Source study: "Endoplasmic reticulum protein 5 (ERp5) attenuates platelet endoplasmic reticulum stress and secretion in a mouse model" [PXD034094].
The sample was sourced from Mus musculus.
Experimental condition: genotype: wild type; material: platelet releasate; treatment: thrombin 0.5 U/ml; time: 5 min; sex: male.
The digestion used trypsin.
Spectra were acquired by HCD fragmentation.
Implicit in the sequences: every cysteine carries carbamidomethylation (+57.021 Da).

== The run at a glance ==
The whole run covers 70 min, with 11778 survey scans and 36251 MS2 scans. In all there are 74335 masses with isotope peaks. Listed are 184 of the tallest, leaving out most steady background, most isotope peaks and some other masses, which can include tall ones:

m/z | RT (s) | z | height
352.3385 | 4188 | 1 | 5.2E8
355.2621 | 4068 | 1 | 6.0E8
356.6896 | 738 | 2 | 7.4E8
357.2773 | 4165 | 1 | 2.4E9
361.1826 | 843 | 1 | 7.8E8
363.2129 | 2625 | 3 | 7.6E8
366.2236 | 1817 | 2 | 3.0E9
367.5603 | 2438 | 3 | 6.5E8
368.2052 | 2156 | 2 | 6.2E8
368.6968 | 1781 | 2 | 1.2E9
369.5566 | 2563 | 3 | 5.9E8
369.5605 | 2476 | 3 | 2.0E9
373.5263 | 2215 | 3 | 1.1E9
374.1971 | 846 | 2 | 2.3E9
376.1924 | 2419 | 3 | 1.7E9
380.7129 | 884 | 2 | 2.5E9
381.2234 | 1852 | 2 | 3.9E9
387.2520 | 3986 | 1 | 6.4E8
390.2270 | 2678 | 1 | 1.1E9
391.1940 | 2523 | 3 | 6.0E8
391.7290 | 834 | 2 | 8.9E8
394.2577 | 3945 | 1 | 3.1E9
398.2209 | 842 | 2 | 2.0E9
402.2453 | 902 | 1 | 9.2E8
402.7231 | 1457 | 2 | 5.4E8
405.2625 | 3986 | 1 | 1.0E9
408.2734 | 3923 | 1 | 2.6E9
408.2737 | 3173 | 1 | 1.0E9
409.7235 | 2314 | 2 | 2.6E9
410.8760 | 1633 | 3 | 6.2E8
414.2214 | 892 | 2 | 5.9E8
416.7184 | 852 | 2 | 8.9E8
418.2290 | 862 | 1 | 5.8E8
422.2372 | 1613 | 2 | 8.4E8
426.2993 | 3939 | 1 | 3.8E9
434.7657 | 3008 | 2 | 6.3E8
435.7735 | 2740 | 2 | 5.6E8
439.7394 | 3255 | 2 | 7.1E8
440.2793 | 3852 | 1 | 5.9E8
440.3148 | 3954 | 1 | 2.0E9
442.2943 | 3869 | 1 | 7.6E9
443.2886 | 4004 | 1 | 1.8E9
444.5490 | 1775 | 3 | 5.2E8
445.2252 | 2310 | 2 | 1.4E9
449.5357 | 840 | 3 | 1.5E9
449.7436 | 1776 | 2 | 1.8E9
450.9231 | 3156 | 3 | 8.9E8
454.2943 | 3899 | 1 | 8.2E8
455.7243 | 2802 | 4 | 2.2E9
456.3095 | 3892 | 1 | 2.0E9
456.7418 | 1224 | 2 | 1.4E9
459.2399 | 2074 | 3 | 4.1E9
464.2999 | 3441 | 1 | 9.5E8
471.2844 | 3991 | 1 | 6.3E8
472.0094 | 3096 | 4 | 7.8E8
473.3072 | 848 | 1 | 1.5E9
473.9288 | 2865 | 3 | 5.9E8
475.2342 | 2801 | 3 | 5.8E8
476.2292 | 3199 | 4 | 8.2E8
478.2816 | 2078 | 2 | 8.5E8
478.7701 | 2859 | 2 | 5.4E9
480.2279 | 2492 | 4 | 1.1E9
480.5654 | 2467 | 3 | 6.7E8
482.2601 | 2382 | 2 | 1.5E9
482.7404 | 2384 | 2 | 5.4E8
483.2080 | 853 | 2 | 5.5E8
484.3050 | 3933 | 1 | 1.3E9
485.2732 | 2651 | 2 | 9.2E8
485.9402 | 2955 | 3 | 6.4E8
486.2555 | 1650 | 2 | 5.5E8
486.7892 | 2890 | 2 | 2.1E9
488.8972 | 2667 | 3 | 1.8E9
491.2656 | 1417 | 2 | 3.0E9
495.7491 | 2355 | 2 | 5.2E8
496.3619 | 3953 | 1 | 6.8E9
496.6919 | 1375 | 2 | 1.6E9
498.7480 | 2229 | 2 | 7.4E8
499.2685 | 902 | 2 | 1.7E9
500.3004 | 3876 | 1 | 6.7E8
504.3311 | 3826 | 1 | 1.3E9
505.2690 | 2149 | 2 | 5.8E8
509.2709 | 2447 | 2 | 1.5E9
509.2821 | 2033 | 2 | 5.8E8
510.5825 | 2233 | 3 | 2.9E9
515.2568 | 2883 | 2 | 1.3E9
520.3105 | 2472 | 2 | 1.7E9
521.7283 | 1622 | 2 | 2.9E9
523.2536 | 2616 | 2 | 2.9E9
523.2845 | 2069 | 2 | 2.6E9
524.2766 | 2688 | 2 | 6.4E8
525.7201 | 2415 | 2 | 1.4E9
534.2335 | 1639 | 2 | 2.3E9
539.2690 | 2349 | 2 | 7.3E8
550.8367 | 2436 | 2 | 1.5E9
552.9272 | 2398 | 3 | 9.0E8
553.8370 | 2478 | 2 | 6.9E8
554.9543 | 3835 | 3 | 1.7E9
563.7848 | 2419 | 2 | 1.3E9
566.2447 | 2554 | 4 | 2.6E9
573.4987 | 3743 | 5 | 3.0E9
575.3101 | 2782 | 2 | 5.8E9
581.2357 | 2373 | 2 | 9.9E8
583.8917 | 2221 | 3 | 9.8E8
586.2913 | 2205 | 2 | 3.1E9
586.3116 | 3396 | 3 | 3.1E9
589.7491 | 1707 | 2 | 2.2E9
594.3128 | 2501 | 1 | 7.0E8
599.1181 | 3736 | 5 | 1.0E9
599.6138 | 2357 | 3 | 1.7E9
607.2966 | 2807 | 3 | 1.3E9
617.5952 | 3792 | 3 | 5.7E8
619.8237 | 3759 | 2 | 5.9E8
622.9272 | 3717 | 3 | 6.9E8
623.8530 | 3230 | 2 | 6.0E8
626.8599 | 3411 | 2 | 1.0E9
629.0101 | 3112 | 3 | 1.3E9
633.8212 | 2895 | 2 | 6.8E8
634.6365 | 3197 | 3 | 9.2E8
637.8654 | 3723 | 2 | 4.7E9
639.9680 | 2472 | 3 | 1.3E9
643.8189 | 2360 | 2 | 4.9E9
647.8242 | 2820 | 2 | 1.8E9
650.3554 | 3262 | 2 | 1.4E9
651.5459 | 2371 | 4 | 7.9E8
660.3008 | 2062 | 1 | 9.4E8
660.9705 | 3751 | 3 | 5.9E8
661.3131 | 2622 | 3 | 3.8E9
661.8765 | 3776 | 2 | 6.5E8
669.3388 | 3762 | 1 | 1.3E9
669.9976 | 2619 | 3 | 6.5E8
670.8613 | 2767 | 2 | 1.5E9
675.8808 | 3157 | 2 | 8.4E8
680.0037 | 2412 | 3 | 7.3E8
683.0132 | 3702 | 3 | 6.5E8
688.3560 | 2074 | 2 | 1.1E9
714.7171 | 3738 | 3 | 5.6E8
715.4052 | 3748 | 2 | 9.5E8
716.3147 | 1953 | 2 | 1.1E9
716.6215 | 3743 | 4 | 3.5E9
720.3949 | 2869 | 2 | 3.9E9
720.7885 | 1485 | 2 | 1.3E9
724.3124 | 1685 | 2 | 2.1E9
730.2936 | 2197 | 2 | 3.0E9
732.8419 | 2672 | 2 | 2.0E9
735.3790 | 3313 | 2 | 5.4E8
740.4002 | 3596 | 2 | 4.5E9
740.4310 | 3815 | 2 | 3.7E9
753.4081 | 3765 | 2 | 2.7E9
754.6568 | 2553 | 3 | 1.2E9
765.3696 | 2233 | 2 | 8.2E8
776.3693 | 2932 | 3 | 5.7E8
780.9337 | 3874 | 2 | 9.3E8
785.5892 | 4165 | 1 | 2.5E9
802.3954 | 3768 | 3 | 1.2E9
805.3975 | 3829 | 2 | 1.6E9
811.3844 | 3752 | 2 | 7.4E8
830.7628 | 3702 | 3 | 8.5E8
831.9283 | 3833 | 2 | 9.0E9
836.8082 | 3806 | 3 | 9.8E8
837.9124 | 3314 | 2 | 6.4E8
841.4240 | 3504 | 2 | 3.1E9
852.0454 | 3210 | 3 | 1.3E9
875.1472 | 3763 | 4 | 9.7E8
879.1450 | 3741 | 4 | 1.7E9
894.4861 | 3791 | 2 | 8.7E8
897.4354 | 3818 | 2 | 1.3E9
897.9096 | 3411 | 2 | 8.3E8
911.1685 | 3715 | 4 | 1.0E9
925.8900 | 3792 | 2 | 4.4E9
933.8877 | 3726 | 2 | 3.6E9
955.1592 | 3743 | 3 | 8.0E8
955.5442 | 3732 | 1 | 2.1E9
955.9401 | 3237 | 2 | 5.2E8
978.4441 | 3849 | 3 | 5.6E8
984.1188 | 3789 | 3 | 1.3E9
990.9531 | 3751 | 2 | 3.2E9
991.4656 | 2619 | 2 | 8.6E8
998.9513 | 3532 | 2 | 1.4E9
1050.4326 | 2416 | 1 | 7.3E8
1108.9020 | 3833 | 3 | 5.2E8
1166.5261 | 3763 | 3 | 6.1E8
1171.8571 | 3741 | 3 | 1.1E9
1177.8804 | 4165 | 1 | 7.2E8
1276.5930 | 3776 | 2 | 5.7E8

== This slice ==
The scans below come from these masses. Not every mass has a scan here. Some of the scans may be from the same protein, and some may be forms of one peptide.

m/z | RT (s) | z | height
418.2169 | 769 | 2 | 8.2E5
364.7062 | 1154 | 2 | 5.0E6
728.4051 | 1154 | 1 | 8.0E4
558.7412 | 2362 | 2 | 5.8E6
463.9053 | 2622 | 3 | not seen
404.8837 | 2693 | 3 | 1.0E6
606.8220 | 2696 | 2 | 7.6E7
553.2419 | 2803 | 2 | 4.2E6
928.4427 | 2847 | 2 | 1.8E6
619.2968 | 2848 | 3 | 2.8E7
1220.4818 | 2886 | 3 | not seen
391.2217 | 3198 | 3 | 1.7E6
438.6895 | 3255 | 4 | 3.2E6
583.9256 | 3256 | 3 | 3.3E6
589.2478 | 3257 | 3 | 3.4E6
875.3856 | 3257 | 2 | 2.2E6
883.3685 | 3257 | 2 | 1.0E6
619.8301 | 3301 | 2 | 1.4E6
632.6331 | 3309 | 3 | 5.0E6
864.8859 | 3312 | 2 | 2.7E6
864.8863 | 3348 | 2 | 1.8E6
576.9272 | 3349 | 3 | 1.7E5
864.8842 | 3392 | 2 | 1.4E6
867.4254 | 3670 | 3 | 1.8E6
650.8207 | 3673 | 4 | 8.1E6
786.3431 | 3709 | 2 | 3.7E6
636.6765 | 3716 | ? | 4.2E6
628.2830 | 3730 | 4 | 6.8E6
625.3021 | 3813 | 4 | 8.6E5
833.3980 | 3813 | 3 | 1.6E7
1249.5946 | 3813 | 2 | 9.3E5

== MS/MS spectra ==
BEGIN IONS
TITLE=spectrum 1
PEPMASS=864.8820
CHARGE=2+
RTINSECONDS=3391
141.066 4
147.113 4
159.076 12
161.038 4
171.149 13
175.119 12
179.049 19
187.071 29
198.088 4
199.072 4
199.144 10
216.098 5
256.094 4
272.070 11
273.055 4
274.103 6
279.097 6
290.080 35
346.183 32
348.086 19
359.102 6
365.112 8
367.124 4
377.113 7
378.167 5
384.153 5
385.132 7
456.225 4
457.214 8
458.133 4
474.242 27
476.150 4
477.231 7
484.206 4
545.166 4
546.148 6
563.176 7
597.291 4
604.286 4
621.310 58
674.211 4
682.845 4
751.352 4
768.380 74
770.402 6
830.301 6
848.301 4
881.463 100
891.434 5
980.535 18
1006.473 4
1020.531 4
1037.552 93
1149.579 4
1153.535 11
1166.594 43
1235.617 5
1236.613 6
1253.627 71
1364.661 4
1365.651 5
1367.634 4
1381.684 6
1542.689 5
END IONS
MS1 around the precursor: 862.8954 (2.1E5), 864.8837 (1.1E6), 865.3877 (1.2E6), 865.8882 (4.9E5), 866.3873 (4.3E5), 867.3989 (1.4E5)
Interpretation: GECQ[Deamidated]SEGVLFFQGNR
Estimated probability: 0.60
Protein: Hemopexin (Hpx, Q91X72), if the peptide is right
Fragment ions: 881.46 y7 | 1037.55 y9 | 768.38 y6 | 1253.63 y11 | 621.31 y5 | 1166.59 y10 | 290.08 int(EC) | 346.18 y3 | 187.07 b2 | 474.24 y4 | 980.54 y8 | 159.08 a2 | 175.12 y1 | 272.07 int(EC-18) | 457.21 y4-17 | 563.18 b5 | 377.11 int(CQ[Deamidated]S) | 274.10 int(SEG) | 1236.61 y11-18 iso1 | 546.15 b5-17 | 830.30 b8-18 | 359.10 int(CQ[Deamidated]S-18) | 1235.62 y11-18 | 1542.69 y13 | 1365.65 y12-17 | 1364.66 y12-18 | 674.21 b6-18 | 751.35 y6-17 | 545.17 b5-18 | 1020.53 y9-17 | 1149.58 y10-17 | 458.13 b4-18 | 604.29 y5-17 | 256.09 int(SEG-18) | 848.30 b8

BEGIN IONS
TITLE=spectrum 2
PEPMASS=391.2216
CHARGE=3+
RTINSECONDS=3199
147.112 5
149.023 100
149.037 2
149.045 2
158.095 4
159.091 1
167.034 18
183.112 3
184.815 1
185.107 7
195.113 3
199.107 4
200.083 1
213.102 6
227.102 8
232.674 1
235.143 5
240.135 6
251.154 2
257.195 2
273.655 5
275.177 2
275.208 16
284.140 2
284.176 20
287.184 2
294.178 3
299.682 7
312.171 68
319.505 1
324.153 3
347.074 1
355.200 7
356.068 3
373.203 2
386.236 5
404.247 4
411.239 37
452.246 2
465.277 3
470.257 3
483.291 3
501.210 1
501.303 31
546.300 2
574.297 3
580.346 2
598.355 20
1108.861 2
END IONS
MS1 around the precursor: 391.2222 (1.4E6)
Interpretation: [Delta:H(2)C(2)]-VWVYPPEKK
Estimated probability: 0.90
Protein: Hemopexin (Hpx, Q91X72)
Fragment ions: 312.17 b2 | 411.24 b3 | 501.30 y4 | 598.36 y5 | 284.18 a2 | 275.21 y2 | 227.10 int(PE) | 355.20 int(PEK) | 299.68 y5(2+) | 147.11 y1 | 386.24 y3-18 | 404.25 y3 | 199.11 int(PE-28) | 195.11 int(PP) | 324.15 int(PPE) | 574.30 b4 | 483.29 y4-18 | 580.35 y5-18 | 251.15 y4(2+) | 257.20 y2-18 | 452.25 int(PPEK) | 159.09 immonium W

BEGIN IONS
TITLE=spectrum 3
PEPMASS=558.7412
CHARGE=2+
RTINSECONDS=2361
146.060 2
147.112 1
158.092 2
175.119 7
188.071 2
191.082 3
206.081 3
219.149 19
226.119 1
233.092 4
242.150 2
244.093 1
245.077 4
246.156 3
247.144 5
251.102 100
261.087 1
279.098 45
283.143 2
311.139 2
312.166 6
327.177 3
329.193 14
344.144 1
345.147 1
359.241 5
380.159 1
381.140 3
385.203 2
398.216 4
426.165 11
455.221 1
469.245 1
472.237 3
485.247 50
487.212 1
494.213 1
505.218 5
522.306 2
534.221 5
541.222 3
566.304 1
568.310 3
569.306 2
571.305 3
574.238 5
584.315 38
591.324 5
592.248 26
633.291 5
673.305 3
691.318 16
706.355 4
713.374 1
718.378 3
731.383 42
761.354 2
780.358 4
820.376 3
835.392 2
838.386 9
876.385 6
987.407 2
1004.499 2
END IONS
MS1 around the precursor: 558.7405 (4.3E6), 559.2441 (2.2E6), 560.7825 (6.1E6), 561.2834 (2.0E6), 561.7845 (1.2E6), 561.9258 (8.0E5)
Interpretation: DYFVSCP[Oxidation]GR
Estimated probability: 0.70
Protein: Hemopexin (Hpx, Q91X72), if the peptide is right
Fragment ions: 251.10 a2 | 279.10 b2 | 592.25 y5 | 219.15 int(FV-28) | 691.32 y6 | 426.17 b3 | 838.39 y7 | 175.12 y1 | 247.14 int(FV) | 574.24 y5-18 | 505.22 y4 | 673.31 y6-18 | 327.18 y3-18 | 820.38 y7-18 | 158.09 y1-17 | 283.14 int(YF-28) | 311.14 int(YF) | 261.09 b2-18

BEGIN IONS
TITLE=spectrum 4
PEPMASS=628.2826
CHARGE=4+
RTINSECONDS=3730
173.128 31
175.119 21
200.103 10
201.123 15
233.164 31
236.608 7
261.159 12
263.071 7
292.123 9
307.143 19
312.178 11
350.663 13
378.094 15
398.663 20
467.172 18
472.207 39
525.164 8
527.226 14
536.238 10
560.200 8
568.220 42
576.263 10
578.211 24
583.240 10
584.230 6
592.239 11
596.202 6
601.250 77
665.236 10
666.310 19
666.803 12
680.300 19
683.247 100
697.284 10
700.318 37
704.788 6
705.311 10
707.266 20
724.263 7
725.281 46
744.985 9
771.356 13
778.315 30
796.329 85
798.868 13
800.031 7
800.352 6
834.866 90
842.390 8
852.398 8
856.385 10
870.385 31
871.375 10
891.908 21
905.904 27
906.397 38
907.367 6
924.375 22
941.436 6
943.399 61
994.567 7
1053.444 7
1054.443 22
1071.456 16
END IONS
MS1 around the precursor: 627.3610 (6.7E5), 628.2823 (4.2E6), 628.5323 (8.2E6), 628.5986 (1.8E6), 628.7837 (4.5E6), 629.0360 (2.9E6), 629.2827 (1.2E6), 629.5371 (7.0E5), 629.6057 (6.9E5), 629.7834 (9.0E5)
Interpretation: LFQEEFPGIPYPPDAAVECHR + a calcium ion in place of two protons (+37.947 Da) (site open)
Estimated probability: 0.40
Protein: Hemopexin (Hpx, Q91X72), if the peptide is right
Fragment ions: 601.25 y4 | 472.21 y3 | 700.32 y5 | 233.16 a2 | 175.12 y1 | 350.66 y5(2+) | 771.36 y6 | 261.16 b2 | 312.18 y2 | 576.26 y10(2+) | 583.24 y4-18 | 292.12 y4-18(2+) | 842.39 y7 | 236.61 y3(2+)

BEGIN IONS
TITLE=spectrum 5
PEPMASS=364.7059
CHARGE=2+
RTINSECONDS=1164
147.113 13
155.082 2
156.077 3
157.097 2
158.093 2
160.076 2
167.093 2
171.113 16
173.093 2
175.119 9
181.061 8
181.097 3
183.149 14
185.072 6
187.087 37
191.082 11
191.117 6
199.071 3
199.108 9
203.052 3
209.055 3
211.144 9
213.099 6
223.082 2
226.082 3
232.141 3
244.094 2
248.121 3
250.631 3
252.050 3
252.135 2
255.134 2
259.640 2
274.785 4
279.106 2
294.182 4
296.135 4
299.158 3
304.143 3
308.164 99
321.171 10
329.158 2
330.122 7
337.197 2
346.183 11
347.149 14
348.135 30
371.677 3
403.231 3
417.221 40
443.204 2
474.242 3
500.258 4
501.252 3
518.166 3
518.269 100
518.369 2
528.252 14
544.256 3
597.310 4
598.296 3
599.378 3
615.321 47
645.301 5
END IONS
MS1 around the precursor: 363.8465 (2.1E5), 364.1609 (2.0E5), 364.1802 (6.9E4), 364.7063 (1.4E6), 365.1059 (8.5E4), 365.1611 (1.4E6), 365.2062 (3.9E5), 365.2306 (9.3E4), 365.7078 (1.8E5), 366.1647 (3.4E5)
Interpretation: LPTANGR
Estimated probability: 0.99
Protein: Hemopexin (Hpx, Q91X72)
Fragment ions: 518.27 y5 | 308.16 y6(2+) | 615.32 y6 | 417.22 y4 | 171.11 int(PT-28) | 183.15 a2 | 346.18 y3 | 175.12 y1 | 211.14 b2 | 199.11 int(PT) | 294.18 b3-18 | 500.26 y5-18 | 597.31 y6-18 | 232.14 y2 | 181.10 int(PT-18) | 299.16 y6-18(2+) | 250.63 y5-18(2+) | 598.30 y6-17 | 155.08 int(TA-18) | 173.09 int(TA) | 329.16 y3-17 | 158.09 y1-17 | 259.64 y5(2+)

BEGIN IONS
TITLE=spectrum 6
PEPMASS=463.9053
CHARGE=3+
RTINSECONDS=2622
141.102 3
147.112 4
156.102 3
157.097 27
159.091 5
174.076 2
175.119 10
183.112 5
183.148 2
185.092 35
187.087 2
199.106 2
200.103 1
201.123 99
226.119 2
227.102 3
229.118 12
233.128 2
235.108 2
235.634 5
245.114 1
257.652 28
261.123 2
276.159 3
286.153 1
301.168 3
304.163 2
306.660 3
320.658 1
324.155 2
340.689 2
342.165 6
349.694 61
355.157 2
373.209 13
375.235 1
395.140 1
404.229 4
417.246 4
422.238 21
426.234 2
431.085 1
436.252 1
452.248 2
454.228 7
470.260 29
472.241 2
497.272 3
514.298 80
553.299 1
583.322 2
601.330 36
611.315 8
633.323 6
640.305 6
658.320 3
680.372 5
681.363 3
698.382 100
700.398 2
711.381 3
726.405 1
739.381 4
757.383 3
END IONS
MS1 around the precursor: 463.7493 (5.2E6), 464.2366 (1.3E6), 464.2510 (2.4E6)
Interpretation: EDKVWVYPPEK
Estimated probability: 0.90
Protein: Hemopexin (Hpx, Q91X72)
Fragment ions: 470.26 y4 | 373.21 y3 | 454.23 b4-18 | 640.31 b5-18 | 633.32 y5 | 159.09 immonium W | 235.63 y4(2+) | 739.38 b6-18 | 147.11 y1 | 658.32 b5 | 757.38 b6 | 276.16 y2 | 452.25 y4-18 | 187.09 b3(2+) | 472.24 b4 | 355.16 b3-18 | 320.66 b5-18(2+)
Probable second peptide in the scan: DLPSPIER, charge 2, m/z 463.75; its peaks: 175.12 y1 | 229.12 b2 | 304.16 y2 | 417.25 y3 | 514.30 y4 | 601.33 y5 | 698.38 y6

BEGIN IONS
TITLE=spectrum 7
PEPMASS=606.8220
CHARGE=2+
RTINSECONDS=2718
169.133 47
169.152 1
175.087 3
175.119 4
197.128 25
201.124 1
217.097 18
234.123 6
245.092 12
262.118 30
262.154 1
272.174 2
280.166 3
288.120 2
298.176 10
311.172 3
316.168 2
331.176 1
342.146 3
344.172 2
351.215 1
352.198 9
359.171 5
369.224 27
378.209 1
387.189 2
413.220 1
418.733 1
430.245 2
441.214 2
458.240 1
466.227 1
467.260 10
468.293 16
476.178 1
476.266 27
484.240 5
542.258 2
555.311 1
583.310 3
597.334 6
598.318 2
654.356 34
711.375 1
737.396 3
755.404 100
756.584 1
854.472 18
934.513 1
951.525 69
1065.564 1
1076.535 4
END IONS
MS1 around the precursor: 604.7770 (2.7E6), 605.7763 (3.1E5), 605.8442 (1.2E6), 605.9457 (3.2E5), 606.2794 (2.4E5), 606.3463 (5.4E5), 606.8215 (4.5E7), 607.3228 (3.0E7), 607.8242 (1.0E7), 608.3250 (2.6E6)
Interpretation: FNPVTGEVPPR
Estimated probability: 0.99
Protein: Hemopexin (Hpx, Q91X72)
Fragment ions: 755.40 y7 | 951.53 y9 | 169.13 int(PV-28) | 654.36 y6 | 262.12 b2 | 476.27 y9(2+) | 369.22 y3 | 197.13 int(PV) | 854.47 y8 | 468.29 y4 | 245.09 b2-17 | 467.26 y9-18(2+) | 298.18 int(PVT) | 352.20 y3-17 | 234.12 a2 | 597.33 y5 | 359.17 b3 | 484.24 int(PVTGE) | 175.12 y1 | 583.31 int(PVTGEV) | 311.17 int(NPV) | 280.17 int(PVT-18) | 342.15 b3-17 | 737.40 y7-18 | 430.25 a4 | 288.12 int(TGE) | 441.21 b4-17 | 272.17 y2 | 542.26 b5-17 | 387.19 int(VTGE) | 351.22 y3-18 | 458.24 b4 | 201.12 int(VT) | 331.18 a3 | 418.73 y8-18(2+) | 1065.56 y10 | 378.21 y7(2+)

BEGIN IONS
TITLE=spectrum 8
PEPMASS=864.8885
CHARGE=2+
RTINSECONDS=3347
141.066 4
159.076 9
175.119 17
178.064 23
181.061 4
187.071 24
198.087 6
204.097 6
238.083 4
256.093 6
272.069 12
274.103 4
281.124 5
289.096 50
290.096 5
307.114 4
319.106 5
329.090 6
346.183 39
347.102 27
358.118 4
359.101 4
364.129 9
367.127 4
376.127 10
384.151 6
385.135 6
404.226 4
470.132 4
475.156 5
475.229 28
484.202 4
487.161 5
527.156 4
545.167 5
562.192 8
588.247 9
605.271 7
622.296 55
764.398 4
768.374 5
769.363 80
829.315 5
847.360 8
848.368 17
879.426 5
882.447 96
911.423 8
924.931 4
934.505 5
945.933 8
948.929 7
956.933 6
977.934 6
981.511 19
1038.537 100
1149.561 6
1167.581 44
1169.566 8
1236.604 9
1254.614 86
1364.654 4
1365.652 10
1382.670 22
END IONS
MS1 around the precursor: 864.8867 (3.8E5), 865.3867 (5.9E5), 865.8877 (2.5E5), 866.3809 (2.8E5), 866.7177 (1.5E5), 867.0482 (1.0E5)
Interpretation: GECQSEGVLFFQ[Deamidated]GNR
Estimated probability: 0.98
Protein: Hemopexin (Hpx, Q91X72)
Fragment ions: 1038.54 y9 | 882.45 y7 | 1254.61 y11 | 769.36 y6 | 622.30 y5 | 289.10 int(CQ) | 1167.58 y10 | 346.18 y3 | 475.23 y4 | 347.10 b3 | 187.07 b2 | 1382.67 y12 | 981.51 y8 | 175.12 y1 | 1365.65 y12-17 | 376.13 int(CQS) | 159.08 a2 | 1236.60 y11-18 | 562.19 b5 | 605.27 y5-17 | 256.09 int(SEG-18) | 1149.56 y10-18 | 329.09 b3-18 | 545.17 b5-17 | 319.11 a3 | 829.32 b8-18 | 475.16 b4 | 274.10 int(SEG) | 358.12 int(CQS-18) | 1364.65 y12-18

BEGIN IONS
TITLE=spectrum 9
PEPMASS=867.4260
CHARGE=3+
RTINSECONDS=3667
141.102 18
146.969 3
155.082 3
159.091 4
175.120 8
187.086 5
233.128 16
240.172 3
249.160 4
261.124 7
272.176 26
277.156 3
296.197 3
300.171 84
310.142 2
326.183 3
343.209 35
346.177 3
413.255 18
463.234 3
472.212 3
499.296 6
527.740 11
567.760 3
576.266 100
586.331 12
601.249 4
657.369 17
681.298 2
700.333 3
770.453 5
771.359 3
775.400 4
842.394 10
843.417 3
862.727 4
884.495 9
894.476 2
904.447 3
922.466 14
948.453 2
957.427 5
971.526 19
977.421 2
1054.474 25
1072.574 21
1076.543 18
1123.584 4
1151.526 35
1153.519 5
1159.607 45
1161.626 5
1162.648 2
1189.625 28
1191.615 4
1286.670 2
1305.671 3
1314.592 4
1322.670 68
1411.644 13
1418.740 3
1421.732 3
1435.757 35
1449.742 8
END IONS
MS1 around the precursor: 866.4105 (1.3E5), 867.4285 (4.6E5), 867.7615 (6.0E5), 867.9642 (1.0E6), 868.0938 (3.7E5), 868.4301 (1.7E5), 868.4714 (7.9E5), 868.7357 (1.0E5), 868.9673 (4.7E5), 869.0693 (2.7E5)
Interpretation: KLFQEEFPGIPYPPDAAVECHR
Estimated probability: 0.99
Protein: Hemopexin (Hpx, Q91X72)
Fragment ions: 576.27 y10(2+) | 1151.53 y10 | 1189.63 b10 | 1054.47 y9 | 1076.54 b9 | 922.47 b7 | 1411.64 y12 | 527.74 y9(2+) | 842.39 y7 | 175.12 y1 | 1449.74 b12 | 957.43 y8 | 1161.63 a10 | 601.25 y4 | 1314.59 y11 | 775.40 b6 | 567.76 y10-17(2+) | 904.45 b7-18 | 472.21 y3 | 771.36 y6 | 310.14 int(PPD) | 1286.67 b11 | 894.48 a7

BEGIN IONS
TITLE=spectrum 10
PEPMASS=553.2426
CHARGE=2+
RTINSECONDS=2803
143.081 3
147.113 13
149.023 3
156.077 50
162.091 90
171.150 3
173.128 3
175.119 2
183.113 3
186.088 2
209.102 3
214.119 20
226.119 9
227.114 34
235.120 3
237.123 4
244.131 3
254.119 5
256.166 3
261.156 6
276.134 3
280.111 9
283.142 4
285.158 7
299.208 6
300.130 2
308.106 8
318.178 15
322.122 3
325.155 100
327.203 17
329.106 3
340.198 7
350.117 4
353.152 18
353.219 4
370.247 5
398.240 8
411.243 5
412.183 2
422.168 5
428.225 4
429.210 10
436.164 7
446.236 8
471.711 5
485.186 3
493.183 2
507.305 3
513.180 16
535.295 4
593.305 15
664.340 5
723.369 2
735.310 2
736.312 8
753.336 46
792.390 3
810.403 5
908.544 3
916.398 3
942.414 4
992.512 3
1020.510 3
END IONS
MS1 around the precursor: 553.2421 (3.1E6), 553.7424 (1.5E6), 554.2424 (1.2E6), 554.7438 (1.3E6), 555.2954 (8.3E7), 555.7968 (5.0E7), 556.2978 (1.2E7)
Interpretation: [Delta:H(2)C(2)]-YYCFQGNK
Estimated probability: 0.70
Protein: Hemopexin (Hpx, Q91X72), if the peptide is right
Fragment ions: 325.16 a2 | 162.09 a1 | 753.34 y6 | 353.15 b2 | 513.18 b3 | 318.18 y3 | 593.31 y5 | 147.11 y1 | 429.21 y4-17 | 280.11 int(CF-28) | 446.24 y4 | 736.31 y6-17 | 308.11 int(CF) | 436.16 int(CFQ) | 261.16 y2 | 428.23 y4-18 | 244.13 y2-17 | 485.19 a3 | 916.40 y7 | 276.13 int(FQ) | 300.13 int(QGN) | 186.09 int(QG)

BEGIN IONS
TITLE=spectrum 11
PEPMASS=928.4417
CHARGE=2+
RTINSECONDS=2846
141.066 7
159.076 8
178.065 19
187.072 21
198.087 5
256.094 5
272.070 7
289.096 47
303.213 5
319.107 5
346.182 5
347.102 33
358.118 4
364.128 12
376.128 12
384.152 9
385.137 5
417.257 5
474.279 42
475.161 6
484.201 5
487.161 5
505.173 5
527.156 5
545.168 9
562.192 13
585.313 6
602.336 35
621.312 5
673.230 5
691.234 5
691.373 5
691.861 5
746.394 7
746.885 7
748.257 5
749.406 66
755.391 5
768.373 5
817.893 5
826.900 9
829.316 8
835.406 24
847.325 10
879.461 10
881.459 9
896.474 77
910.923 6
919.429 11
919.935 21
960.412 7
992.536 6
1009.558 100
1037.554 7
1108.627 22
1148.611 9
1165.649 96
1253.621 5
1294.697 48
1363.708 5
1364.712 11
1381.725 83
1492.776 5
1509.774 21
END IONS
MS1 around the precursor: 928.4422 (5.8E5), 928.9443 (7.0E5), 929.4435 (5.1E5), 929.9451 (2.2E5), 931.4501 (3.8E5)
Relative to scan 8, the neutral mass is about 127.11 Da heavier. Recurring here: scan 8's b2, b3, b4 and b5. Shifted by that mass: that scan's y4 to 602.34 (y5 here), y5 to 749.41 (y6 here), y6 to 896.47 (y7 here), y7 to 1009.56 (y8 here), y8 to 1108.63 (y9 here).
Interpretation: GECQSEGVLFFQGNRK
Estimated probability: 0.99
Protein: Hemopexin (Hpx, Q91X72)
Fragment ions: 1009.56 y8 | 1165.65 y10 | 1381.73 y12 | 896.47 y7 | 749.41 y6 | 1294.70 y11 | 289.10 int(CQ) | 474.28 y4 | 602.34 y5 | 347.10 b3 | 835.41 y14(2+) | 1108.63 y9 | 1509.77 y13 | 187.07 b2 | 919.94 precursor-17(2+) | 562.19 b5 | 376.13 int(CQS) | 919.43 precursor-18(2+) | 847.33 b8 | 545.17 b5-17 | 1148.61 y10-17 | 826.90 y14-17(2+) | 829.32 b8-18 | 159.08 a2 | 960.41 b9 | 746.89 y13-17(2+) | 746.39 y13-18(2+) | 475.16 b4 | 585.31 y5-17 | 992.54 y8-17 | 319.11 a3 | 303.21 y2 | 1363.71 y12-18 | 748.26 b7 | 755.39 y13(2+) | 673.23 b6-18 | 417.26 y3 | 691.23 b6 | 505.17 int(ECQS) | 358.12 int(CQS-18)

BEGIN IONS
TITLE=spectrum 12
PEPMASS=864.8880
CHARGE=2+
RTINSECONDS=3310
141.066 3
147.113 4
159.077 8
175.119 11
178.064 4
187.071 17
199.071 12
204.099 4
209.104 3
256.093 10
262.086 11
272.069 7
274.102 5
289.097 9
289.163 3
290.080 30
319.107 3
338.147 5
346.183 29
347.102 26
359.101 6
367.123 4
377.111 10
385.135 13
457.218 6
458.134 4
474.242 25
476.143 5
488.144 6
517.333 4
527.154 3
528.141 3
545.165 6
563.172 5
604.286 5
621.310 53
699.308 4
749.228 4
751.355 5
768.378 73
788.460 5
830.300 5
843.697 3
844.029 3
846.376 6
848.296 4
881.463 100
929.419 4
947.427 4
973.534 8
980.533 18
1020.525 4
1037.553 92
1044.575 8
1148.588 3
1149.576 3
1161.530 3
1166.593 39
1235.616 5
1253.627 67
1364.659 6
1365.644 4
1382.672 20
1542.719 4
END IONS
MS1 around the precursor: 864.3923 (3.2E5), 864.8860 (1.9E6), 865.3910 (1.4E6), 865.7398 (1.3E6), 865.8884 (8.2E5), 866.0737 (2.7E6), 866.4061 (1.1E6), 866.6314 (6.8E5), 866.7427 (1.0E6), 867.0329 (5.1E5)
Same precursor as scan 8. A modification may sit on another residue here, which would move the fragments between the two sites. Shared peaks include scan 8's b2, b3, y1, y3 and y12.
Interpretation: GECQ[Deamidated]SEGVLFFQGNR
Estimated probability: 0.99
Protein: Hemopexin (Hpx, Q91X72)
Fragment ions: 881.46 y7 | 1037.55 y9 | 768.38 y6 | 1253.63 y11 | 621.31 y5 | 1166.59 y10 | 290.08 int(EC) | 346.18 y3 | 347.10 b3 | 474.24 y4 | 1382.67 y12 | 980.53 y8 | 187.07 b2 | 175.12 y1 | 262.09 int(EC-28) | 377.11 int(CQ[Deamidated]S) | 256.09 int(SEG-18) | 159.08 a2 | 272.07 int(EC-18) | 359.10 int(CQ[Deamidated]S-18) | 457.22 y4-17 | 1364.66 y12-18 | 545.17 b5-18 | 1235.62 y11-18 | 563.17 b5 | 476.14 b4 | 274.10 int(SEG) | 751.36 y6-17 | 604.29 y5-17 | 830.30 b8-18 | 1020.53 y9-17 | 1365.64 y12-17 | 458.13 b4-18 | 289.16 y2 | 319.11 a3 | 1149.58 y10-17 | 1148.59 y10-18

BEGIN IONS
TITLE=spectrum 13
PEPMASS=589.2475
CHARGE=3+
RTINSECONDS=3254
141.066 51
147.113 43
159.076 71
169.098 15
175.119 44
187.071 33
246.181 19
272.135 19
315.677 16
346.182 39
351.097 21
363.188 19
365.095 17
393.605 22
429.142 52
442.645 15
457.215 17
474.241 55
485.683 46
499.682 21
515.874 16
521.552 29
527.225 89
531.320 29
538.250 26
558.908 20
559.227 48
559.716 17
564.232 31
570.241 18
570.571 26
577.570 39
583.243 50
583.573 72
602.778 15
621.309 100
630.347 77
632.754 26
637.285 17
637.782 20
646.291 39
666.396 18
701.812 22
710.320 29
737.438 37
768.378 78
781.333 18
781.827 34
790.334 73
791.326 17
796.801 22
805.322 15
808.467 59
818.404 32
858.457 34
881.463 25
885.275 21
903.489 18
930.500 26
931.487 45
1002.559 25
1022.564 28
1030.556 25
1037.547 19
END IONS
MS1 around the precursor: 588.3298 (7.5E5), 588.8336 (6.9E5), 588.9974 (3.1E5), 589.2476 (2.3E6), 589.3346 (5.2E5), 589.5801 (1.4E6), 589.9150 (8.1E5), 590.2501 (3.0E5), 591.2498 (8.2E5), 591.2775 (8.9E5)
Compared with scan 8, the neutral mass is about 36.96 Da heavier. Recurring here: that scan's b2, y1 and y3.
Interpretation: GECQSEGVLFFQGNR plus a calcium ion in place of two protons (+37.947 Da), site not determined
Estimated probability: 0.90
Protein: Hemopexin (Hpx, Q91X72)
Fragment ions: 621.31 y5 | 527.23 y13(3+) | 768.38 y6 | 790.33 y13(2+) | 583.57 precursor-17(3+) | 159.08 a2 | 474.24 y4 | 583.24 precursor-18(3+) | 175.12 y1 | 646.29 y11(2+) | 346.18 y3 | 781.83 y13-17(2+) | 187.07 b2 | 710.32 y12(2+) | 570.57 y14(3+) iso1 | 881.46 y7 | 701.81 y12-17(2+) | 885.28 b8 | 637.78 y11-17(2+) | 1037.55 y9 | 272.14 y2-17 | 781.33 y13-18(2+) | 570.24 y14(3+) | 457.22 y4-17 | 637.29 y11-18(2+) | 602.78 y10(2+)

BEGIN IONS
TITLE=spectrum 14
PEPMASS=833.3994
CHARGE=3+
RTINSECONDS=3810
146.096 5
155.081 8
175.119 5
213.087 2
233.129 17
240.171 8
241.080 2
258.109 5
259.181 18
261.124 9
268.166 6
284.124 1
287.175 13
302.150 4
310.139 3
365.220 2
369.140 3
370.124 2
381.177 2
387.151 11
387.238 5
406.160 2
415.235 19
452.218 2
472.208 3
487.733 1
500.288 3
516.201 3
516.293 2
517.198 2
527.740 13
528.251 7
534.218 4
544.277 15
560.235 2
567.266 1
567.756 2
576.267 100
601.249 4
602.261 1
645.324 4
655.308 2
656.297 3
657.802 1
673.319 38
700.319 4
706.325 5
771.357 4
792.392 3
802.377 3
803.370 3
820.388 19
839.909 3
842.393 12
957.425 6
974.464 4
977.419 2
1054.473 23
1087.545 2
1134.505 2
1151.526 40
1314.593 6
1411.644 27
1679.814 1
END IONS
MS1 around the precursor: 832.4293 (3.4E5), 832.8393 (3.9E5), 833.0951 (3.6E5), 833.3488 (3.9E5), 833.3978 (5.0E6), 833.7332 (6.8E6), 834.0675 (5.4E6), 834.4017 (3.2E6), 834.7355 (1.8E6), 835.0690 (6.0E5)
Against scan 9, this peptide measures about 102.08 Da lighter. Shared peaks include that scan's y7, y8, y9, y9(2+), y10, y10(2+), y11 and y12. Shifted by that mass: scan 9's b6 to 673.32 (b5 here), b7 to 820.39 (b6 here), b9 to 974.46 (b8 here), b10 to 1087.55 (b9 here).
Interpretation: [Delta:H(2)C(2)]-LFQEEFPGIPYPPDAAVECHR
Estimated probability: 0.90
Protein: Hemopexin (Hpx, Q91X72)
Fragment ions: 576.27 y10(2+) | 1151.53 y10 | 673.32 b5 | 1411.64 y12 | 1054.47 y9 | 415.24 b3 | 820.39 b6 | 259.18 a2 | 233.13 int(PY-28) | 544.28 b4 | 287.18 b2 | 527.74 y9(2+) | 842.39 y7 | 387.15 int(QEE) | 261.12 int(PY) | 155.08 int(PG) | 268.17 int(PGI) | 957.43 y8 | 1314.59 y11 | 258.11 int(QE) | 387.24 a3 | 706.33 y12(2+) | 175.12 y1 | 974.46 b8 | 302.15 int(FPG) | 601.25 y4 | 771.36 y6 | 700.32 y5 | 645.32 a5 | 534.22 int(FQEE) | 792.39 a6 | 472.21 y3 | 656.30 b5-17 | 839.91 y15(2+) | 310.14 int(PPD) | 369.14 int(QEE-18) | 802.38 b6-18 | 1134.51 y10-17 | 406.16 int(EEF) | 567.76 y10-17(2+) | 655.31 b5-18 | 213.09 int(PD) | 365.22 int(PGIP) | 381.18 int(PPDA) | 452.22 int(PPDAA) | 1087.55 b9 | 567.27 y10-18(2+) | 657.80 y11(2+) | 284.12 int(PDA)

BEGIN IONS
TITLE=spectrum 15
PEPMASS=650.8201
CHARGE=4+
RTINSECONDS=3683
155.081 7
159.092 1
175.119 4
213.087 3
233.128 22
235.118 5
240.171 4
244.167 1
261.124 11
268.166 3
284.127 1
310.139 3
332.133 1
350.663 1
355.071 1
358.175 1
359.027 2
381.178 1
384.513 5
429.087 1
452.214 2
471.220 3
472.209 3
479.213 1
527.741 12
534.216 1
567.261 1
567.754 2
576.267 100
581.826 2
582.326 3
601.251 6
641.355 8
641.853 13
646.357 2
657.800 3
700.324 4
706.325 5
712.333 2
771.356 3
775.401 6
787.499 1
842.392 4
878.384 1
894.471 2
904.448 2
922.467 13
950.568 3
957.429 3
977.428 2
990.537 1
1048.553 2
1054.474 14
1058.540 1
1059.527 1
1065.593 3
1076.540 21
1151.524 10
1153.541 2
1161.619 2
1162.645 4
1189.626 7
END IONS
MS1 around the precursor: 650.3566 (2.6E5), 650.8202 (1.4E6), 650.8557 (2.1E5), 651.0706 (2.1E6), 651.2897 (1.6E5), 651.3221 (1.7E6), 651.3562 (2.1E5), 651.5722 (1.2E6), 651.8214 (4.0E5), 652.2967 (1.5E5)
Same neutral mass as scan 9, at another charge and at about the same time. Shared peaks include that scan's y4, y6, y7, y8, y9, y9(2+), y10 and y10(2+).
Interpretation: KLFQEEFPGIPYPPDAAVECHR
Estimated probability: 0.99
Protein: Hemopexin (Hpx, Q91X72)
Fragment ions: 576.27 y10(2+) | 233.13 int(PY-28) | 1076.54 b9 | 1054.47 y9 | 922.47 b7 | 527.74 y9(2+) | 261.12 int(PY) | 1151.52 y10 | 155.08 int(PG) | 1189.63 b10 | 775.40 b6 | 601.25 y4 | 706.33 y12(2+) | 384.51 y10(3+) | 175.12 y1 | 700.32 y5 | 842.39 y7 | 957.43 y8 | 471.22 y12(3+) | 213.09 int(PD) | 657.80 y11(2+) | 771.36 y6 | 268.17 int(PGI) | 310.14 int(PPD) | 472.21 y3 | 567.75 y10-17(2+) | 1048.55 a9 | 452.21 int(PPDAA) | 904.45 b7-18 | 894.47 a7 | 646.36 b5 | 534.22 int(FQEE) | 567.26 y10-18(2+) | 1058.54 b9-18 | 350.66 y5(2+) | 381.18 int(PPDA) | 358.18 int(PYP) | 479.21 y8(2+)

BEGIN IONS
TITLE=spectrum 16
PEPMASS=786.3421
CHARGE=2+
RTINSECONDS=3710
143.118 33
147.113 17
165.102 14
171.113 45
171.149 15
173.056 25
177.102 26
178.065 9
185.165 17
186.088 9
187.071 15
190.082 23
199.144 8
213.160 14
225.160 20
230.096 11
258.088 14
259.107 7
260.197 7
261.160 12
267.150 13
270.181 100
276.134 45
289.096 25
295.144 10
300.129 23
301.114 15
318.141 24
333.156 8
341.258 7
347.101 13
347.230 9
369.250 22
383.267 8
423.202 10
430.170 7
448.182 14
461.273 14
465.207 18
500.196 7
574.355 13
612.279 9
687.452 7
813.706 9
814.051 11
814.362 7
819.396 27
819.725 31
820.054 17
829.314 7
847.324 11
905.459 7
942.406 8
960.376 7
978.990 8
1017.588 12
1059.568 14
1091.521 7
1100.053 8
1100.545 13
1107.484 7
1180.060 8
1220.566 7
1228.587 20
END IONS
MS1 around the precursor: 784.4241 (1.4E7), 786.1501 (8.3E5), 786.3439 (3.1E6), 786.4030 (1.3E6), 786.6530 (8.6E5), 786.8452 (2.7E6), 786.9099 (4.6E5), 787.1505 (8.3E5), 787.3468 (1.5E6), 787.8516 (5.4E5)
Compared with scan 11, this peptide measures about 284.20 Da lighter. Shared peaks include scan 11's b2, b3 and b8. Moved by the same mass: that scan's y4 to 190.08 (y2 here), y5 to 318.14 (y3 here), y6 to 465.21 (y4 here), y7 to 612.28 (y5 here).
Interpretation: GECQSEGVLFFQGN
Estimated probability: 0.99
Protein: Hemopexin (Hpx, Q91X72)
Fragment ions: 173.06 y2-17 | 318.14 y3 | 300.13 y3-18 | 190.08 y2 | 465.21 y4 | 301.11 y3-17 | 187.07 b2 | 448.18 y4-17 | 347.10 b3 | 847.32 b8 | 612.28 y5 | 942.41 b9-18 | 1107.48 b10 | 829.31 b8-18

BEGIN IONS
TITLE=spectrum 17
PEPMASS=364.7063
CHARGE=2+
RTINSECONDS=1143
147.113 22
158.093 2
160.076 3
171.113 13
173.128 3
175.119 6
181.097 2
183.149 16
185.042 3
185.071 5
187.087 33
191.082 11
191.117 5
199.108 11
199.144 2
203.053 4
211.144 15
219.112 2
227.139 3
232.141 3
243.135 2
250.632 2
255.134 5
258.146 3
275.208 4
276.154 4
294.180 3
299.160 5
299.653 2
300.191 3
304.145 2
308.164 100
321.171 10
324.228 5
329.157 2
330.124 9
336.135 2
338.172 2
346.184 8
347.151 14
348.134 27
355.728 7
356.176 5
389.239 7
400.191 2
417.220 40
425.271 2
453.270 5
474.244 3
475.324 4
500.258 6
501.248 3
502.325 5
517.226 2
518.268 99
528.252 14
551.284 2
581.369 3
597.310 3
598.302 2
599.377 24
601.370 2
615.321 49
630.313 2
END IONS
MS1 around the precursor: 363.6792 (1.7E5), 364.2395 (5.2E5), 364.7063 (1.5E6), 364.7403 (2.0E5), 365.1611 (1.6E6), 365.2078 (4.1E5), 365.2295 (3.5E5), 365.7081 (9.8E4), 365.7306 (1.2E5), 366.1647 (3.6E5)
The same precursor as scan 5 and at about the same time. The peaks in common include scan 5's b2, y1, y2, y3, y4, y5, y6 and y6(2+).
Interpretation: LPTANGR
Estimated probability: 0.99
Protein: Hemopexin (Hpx, Q91X72)
Fragment ions: 308.16 y6(2+) | 518.27 y5 | 615.32 y6 | 417.22 y4 | 183.15 a2 | 211.14 b2 | 171.11 int(PT-28) | 199.11 int(PT) | 346.18 y3 | 500.26 y5-18 | 175.12 y1 | 299.16 y6-18(2+) | 597.31 y6-18 | 232.14 y2 | 294.18 b3-18 | 329.16 y3-17 | 158.09 y1-17 | 181.10 int(PT-18) | 299.65 y6-17(2+) | 250.63 y5-18(2+) | 400.19 y4-17

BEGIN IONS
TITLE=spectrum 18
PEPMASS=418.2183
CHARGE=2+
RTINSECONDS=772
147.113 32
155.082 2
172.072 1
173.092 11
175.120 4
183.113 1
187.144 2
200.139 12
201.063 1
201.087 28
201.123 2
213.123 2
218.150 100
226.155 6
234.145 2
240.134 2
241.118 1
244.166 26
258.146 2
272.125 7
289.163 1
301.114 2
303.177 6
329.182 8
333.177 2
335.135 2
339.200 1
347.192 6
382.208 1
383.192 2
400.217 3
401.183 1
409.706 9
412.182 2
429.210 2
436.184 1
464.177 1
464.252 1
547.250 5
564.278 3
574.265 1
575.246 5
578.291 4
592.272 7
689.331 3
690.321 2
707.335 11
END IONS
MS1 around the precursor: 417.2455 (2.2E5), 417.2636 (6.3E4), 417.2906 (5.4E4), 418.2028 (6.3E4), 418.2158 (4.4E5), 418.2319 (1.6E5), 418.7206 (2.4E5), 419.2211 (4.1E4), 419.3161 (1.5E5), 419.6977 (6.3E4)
Interpretation: KENGYPK
Estimated probability: 0.99
Protein: Hemopexin (Hpx, Q91X72)
Fragment ions: 147.11 y1 | 244.17 y2 | 707.34 y6 | 409.71 precursor-17(2+) | 592.27 b5 | 226.16 y2-18 | 575.25 b5-17 | 578.29 y5 | 564.28 a5 | 689.33 b6 | 335.14 int(NGY) | 240.13 b2-18 | 301.11 int(ENG) | 412.18 b4-17 | 258.15 b2 | 429.21 b4 | 464.25 y4 | 574.27 b5-18 | 241.12 b2-17 | 464.18 int(ENGY)

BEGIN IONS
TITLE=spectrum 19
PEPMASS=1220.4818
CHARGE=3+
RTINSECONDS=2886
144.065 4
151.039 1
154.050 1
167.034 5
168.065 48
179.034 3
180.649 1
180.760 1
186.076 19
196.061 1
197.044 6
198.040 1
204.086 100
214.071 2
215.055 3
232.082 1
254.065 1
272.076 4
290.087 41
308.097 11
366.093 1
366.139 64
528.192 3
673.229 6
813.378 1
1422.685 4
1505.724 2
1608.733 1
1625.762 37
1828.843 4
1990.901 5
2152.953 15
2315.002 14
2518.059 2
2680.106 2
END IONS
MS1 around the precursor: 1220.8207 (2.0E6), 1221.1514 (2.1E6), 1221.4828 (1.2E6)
Interpretation: unassigned

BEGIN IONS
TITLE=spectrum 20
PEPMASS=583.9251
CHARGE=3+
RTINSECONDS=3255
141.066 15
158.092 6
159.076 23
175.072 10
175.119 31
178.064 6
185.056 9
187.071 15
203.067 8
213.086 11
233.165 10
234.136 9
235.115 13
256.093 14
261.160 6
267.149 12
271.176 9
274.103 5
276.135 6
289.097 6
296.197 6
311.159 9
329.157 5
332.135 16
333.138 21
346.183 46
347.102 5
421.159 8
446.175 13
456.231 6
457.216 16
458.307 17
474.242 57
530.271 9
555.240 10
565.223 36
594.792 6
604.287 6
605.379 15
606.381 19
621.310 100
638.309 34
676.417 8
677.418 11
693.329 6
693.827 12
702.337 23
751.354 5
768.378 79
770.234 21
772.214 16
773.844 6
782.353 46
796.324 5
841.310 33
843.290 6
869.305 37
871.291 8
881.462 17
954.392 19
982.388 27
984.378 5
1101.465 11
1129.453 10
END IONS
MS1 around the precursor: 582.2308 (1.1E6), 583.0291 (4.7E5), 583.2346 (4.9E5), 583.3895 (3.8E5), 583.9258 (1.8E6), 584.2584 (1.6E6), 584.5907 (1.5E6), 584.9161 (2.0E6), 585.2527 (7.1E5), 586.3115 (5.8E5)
Relative to scan 13, this peptide measures about 15.97 Da lighter. Shared peaks include that scan's b2, y1, y3, y4, y5, y6 and y7. Moved by the same mass, divided by the ion's charge: scan 13's b8 to 869.31, y10(2+) to 594.79, y11(2+) to 638.31, y12(2+) to 702.34, y13(2+) to 782.35.
Interpretation: GECQSEGVLFFQGNR, carrying a sodium ion in place of a proton (+21.982 Da) at an undetermined site
Estimated probability: 0.90
Protein: Hemopexin (Hpx, Q91X72)
Fragment ions: 621.31 y5 | 768.38 y6 | 474.24 y4 | 782.35 y13(2+) | 346.18 y3 | 869.31 b8 | 638.31 y11(2+) | 841.31 a8 | 175.12 y1 | 982.39 b9 | 702.34 y12(2+) | 159.08 a2 | 770.23 b7 | 954.39 a9 | 881.46 y7 | 457.22 y4-17 | 187.07 b2 | 693.83 y12-17(2+) | 1101.47 a10 | 1129.45 b10 | 233.17 int(LF-28) | 311.16 y5(2+) | 693.33 y12-18(2+) | 456.23 y4-18 | 594.79 y10(2+) | 158.09 y1-17 | 604.29 y5-17 | 289.10 int(CQ) | 261.16 int(LF) | 276.14 int(FQ) | 773.84 y13-17(2+) | 751.35 y6-17 | 347.10 b3 | 329.16 y3-17

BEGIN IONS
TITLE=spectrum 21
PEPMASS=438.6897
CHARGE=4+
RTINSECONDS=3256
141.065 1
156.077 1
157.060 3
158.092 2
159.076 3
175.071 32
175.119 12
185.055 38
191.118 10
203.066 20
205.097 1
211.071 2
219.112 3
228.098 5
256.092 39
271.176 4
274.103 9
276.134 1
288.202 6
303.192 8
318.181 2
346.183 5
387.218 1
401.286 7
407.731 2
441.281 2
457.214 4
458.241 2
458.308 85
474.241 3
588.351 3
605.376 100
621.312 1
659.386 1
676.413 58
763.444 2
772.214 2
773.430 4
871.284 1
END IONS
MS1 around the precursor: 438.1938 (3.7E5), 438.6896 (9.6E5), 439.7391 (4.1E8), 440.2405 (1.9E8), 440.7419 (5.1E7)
Interpretation: GECQSEGVLFFQGNR with an aluminium ion in place of three protons (+23.958 Da) (unlocalised)
Estimated probability: 0.40
Protein: Hemopexin (Hpx, Q91X72), if the peptide is right
Fragment ions: 175.12 y1 | 346.18 y3 | 457.21 y4-17 | 159.08 a2 | 474.24 y4 | 772.21 b7 | 158.09 y1-17 | 871.28 b8 | 621.31 y5

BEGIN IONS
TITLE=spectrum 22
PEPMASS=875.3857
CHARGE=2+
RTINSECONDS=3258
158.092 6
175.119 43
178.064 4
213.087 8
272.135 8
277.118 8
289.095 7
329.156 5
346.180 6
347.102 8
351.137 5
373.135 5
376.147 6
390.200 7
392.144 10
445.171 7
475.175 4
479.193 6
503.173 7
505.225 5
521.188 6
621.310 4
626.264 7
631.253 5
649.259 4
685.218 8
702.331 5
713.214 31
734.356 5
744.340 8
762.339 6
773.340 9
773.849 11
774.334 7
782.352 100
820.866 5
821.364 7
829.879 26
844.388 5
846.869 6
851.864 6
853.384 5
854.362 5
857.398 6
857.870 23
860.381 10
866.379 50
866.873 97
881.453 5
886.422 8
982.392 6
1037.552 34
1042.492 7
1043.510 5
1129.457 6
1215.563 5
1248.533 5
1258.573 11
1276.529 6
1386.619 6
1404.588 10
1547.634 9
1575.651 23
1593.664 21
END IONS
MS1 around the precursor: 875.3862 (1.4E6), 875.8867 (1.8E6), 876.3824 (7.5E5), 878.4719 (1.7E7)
Interpretation: none found

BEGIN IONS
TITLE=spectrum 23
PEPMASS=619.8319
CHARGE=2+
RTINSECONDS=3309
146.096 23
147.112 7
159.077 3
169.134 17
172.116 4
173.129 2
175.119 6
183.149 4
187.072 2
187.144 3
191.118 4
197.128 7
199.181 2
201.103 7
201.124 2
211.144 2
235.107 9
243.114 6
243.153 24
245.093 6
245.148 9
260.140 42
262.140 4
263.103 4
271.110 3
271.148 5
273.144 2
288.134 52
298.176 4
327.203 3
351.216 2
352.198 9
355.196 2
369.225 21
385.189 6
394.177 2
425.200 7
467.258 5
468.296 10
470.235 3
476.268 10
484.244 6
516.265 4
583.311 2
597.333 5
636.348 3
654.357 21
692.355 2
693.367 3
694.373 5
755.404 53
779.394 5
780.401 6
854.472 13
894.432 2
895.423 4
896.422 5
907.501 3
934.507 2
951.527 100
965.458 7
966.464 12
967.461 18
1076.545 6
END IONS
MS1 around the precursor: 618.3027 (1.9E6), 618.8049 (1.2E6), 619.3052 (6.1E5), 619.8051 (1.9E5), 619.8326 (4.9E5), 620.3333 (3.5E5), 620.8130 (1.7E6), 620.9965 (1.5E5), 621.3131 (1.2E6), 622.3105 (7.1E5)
Compared with scan 7, the neutral mass is about 26.02 Da heavier. Shared peaks include scan 7's y3, y4, y5, y6, y7, y8, y9 and y9(2+). Moved by the same mass: scan 7's b2 to 288.13, b3 to 385.19.
Interpretation: [Delta:H(2)C(2)]-FNPVTGEVPPR
Estimated probability: 0.70
Protein: Hemopexin (Hpx, Q91X72), if the peptide is right
Fragment ions: 951.53 y9 | 755.40 y7 | 288.13 b2 | 260.14 a2 | 146.10 a1 | 369.23 y3 | 654.36 y6 | 169.13 int(PV-28) | 854.47 y8 | 468.30 y4 | 476.27 y9(2+) | 352.20 y3-17 | 197.13 int(PV) | 175.12 y1 | 484.24 int(PVTGE) | 385.19 b3 | 467.26 y9-18(2+) | 597.33 y5 | 298.18 int(PVT) | 636.35 y6-18 | 271.11 b2-17 | 159.08 int(TG) | 583.31 int(PVTGEV) | 351.22 y3-18 | 201.12 int(VT) | 355.20 int(PVTG) | 187.07 int(GE) | 173.13 int(VT-28) | 934.51 y9-17

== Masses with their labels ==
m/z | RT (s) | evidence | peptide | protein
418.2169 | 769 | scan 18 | KENGYPK | Hpx
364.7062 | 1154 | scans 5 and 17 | LPTANGR | Hpx
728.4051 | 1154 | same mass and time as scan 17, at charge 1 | LPTANGR | Hpx
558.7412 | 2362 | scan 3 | DYFVSCP[Oxidation]GR (uncertain) | Hpx, if the peptide is right
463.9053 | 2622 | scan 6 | EDKVWVYPPEK | Hpx
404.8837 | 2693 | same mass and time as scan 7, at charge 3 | FNPVTGEVPPR | Hpx
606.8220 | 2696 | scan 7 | FNPVTGEVPPR | Hpx
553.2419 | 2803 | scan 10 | [Delta:H(2)C(2)]-YYCFQGNK (uncertain) | Hpx, if the peptide is right
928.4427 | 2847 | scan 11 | GECQSEGVLFFQGNRK | Hpx
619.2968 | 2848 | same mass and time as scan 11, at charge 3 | GECQSEGVLFFQGNRK | Hpx
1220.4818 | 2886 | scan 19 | not assigned | -
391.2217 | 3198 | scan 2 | [Delta:H(2)C(2)]-VWVYPPEKK | Hpx
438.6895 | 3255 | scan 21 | GECQSEGVLFFQGNR plus an aluminium ion in place of three protons (+23.958 Da), site not determined (only a guess) | Hpx, if the peptide is right
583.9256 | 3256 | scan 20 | GECQSEGVLFFQGNR with a sodium ion in place of a proton (+21.982 Da); the site is not settled | Hpx
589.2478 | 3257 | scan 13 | GECQSEGVLFFQGNR, carrying a calcium ion in place of two protons (+37.947 Da) at an undetermined site | Hpx
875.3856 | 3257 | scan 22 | not assigned | -
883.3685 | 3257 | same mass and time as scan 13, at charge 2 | GECQSEGVLFFQGNR with a calcium ion in place of two protons (+37.947 Da); the site is not settled | Hpx
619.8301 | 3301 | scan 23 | [Delta:H(2)C(2)]-FNPVTGEVPPR (uncertain) | Hpx, if the peptide is right
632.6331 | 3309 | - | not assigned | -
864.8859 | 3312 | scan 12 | GECQ[Deamidated]SEGVLFFQGNR | Hpx
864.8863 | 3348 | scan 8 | GECQSEGVLFFQ[Deamidated]GNR | Hpx
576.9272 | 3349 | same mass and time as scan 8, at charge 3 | GECQSEGVLFFQ[Deamidated]GNR | Hpx
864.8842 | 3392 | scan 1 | GECQ[Deamidated]SEGVLFFQGNR (uncertain) | Hpx, if the peptide is right
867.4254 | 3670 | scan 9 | KLFQEEFPGIPYPPDAAVECHR | Hpx
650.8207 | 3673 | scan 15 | KLFQEEFPGIPYPPDAAVECHR | Hpx
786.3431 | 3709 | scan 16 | GECQSEGVLFFQGN | Hpx
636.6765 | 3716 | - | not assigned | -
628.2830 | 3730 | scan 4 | LFQEEFPGIPYPPDAAVECHR and a calcium ion in place of two protons (+37.947 Da), position not fixed by the fragments (only a guess) | Hpx, if the peptide is right
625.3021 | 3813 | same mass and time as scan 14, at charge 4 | [Delta:H(2)C(2)]-LFQEEFPGIPYPPDAAVECHR | Hpx
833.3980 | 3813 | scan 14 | [Delta:H(2)C(2)]-LFQEEFPGIPYPPDAAVECHR | Hpx
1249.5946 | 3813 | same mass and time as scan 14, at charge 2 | [Delta:H(2)C(2)]-LFQEEFPGIPYPPDAAVECHR | Hpx

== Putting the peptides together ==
- Scans 2, 5, 6, 7, 8, 9, 11, 12, 13, 14, 15, 16, 17, 18 and 20: 10 peptides of Hemopexin (Hpx, Q91X72). These scans cover residues 26-32, 112-166 and 208-218 of its 460 residues. Scans 1, 3, 4, 10, 21 and 23 may belong here too.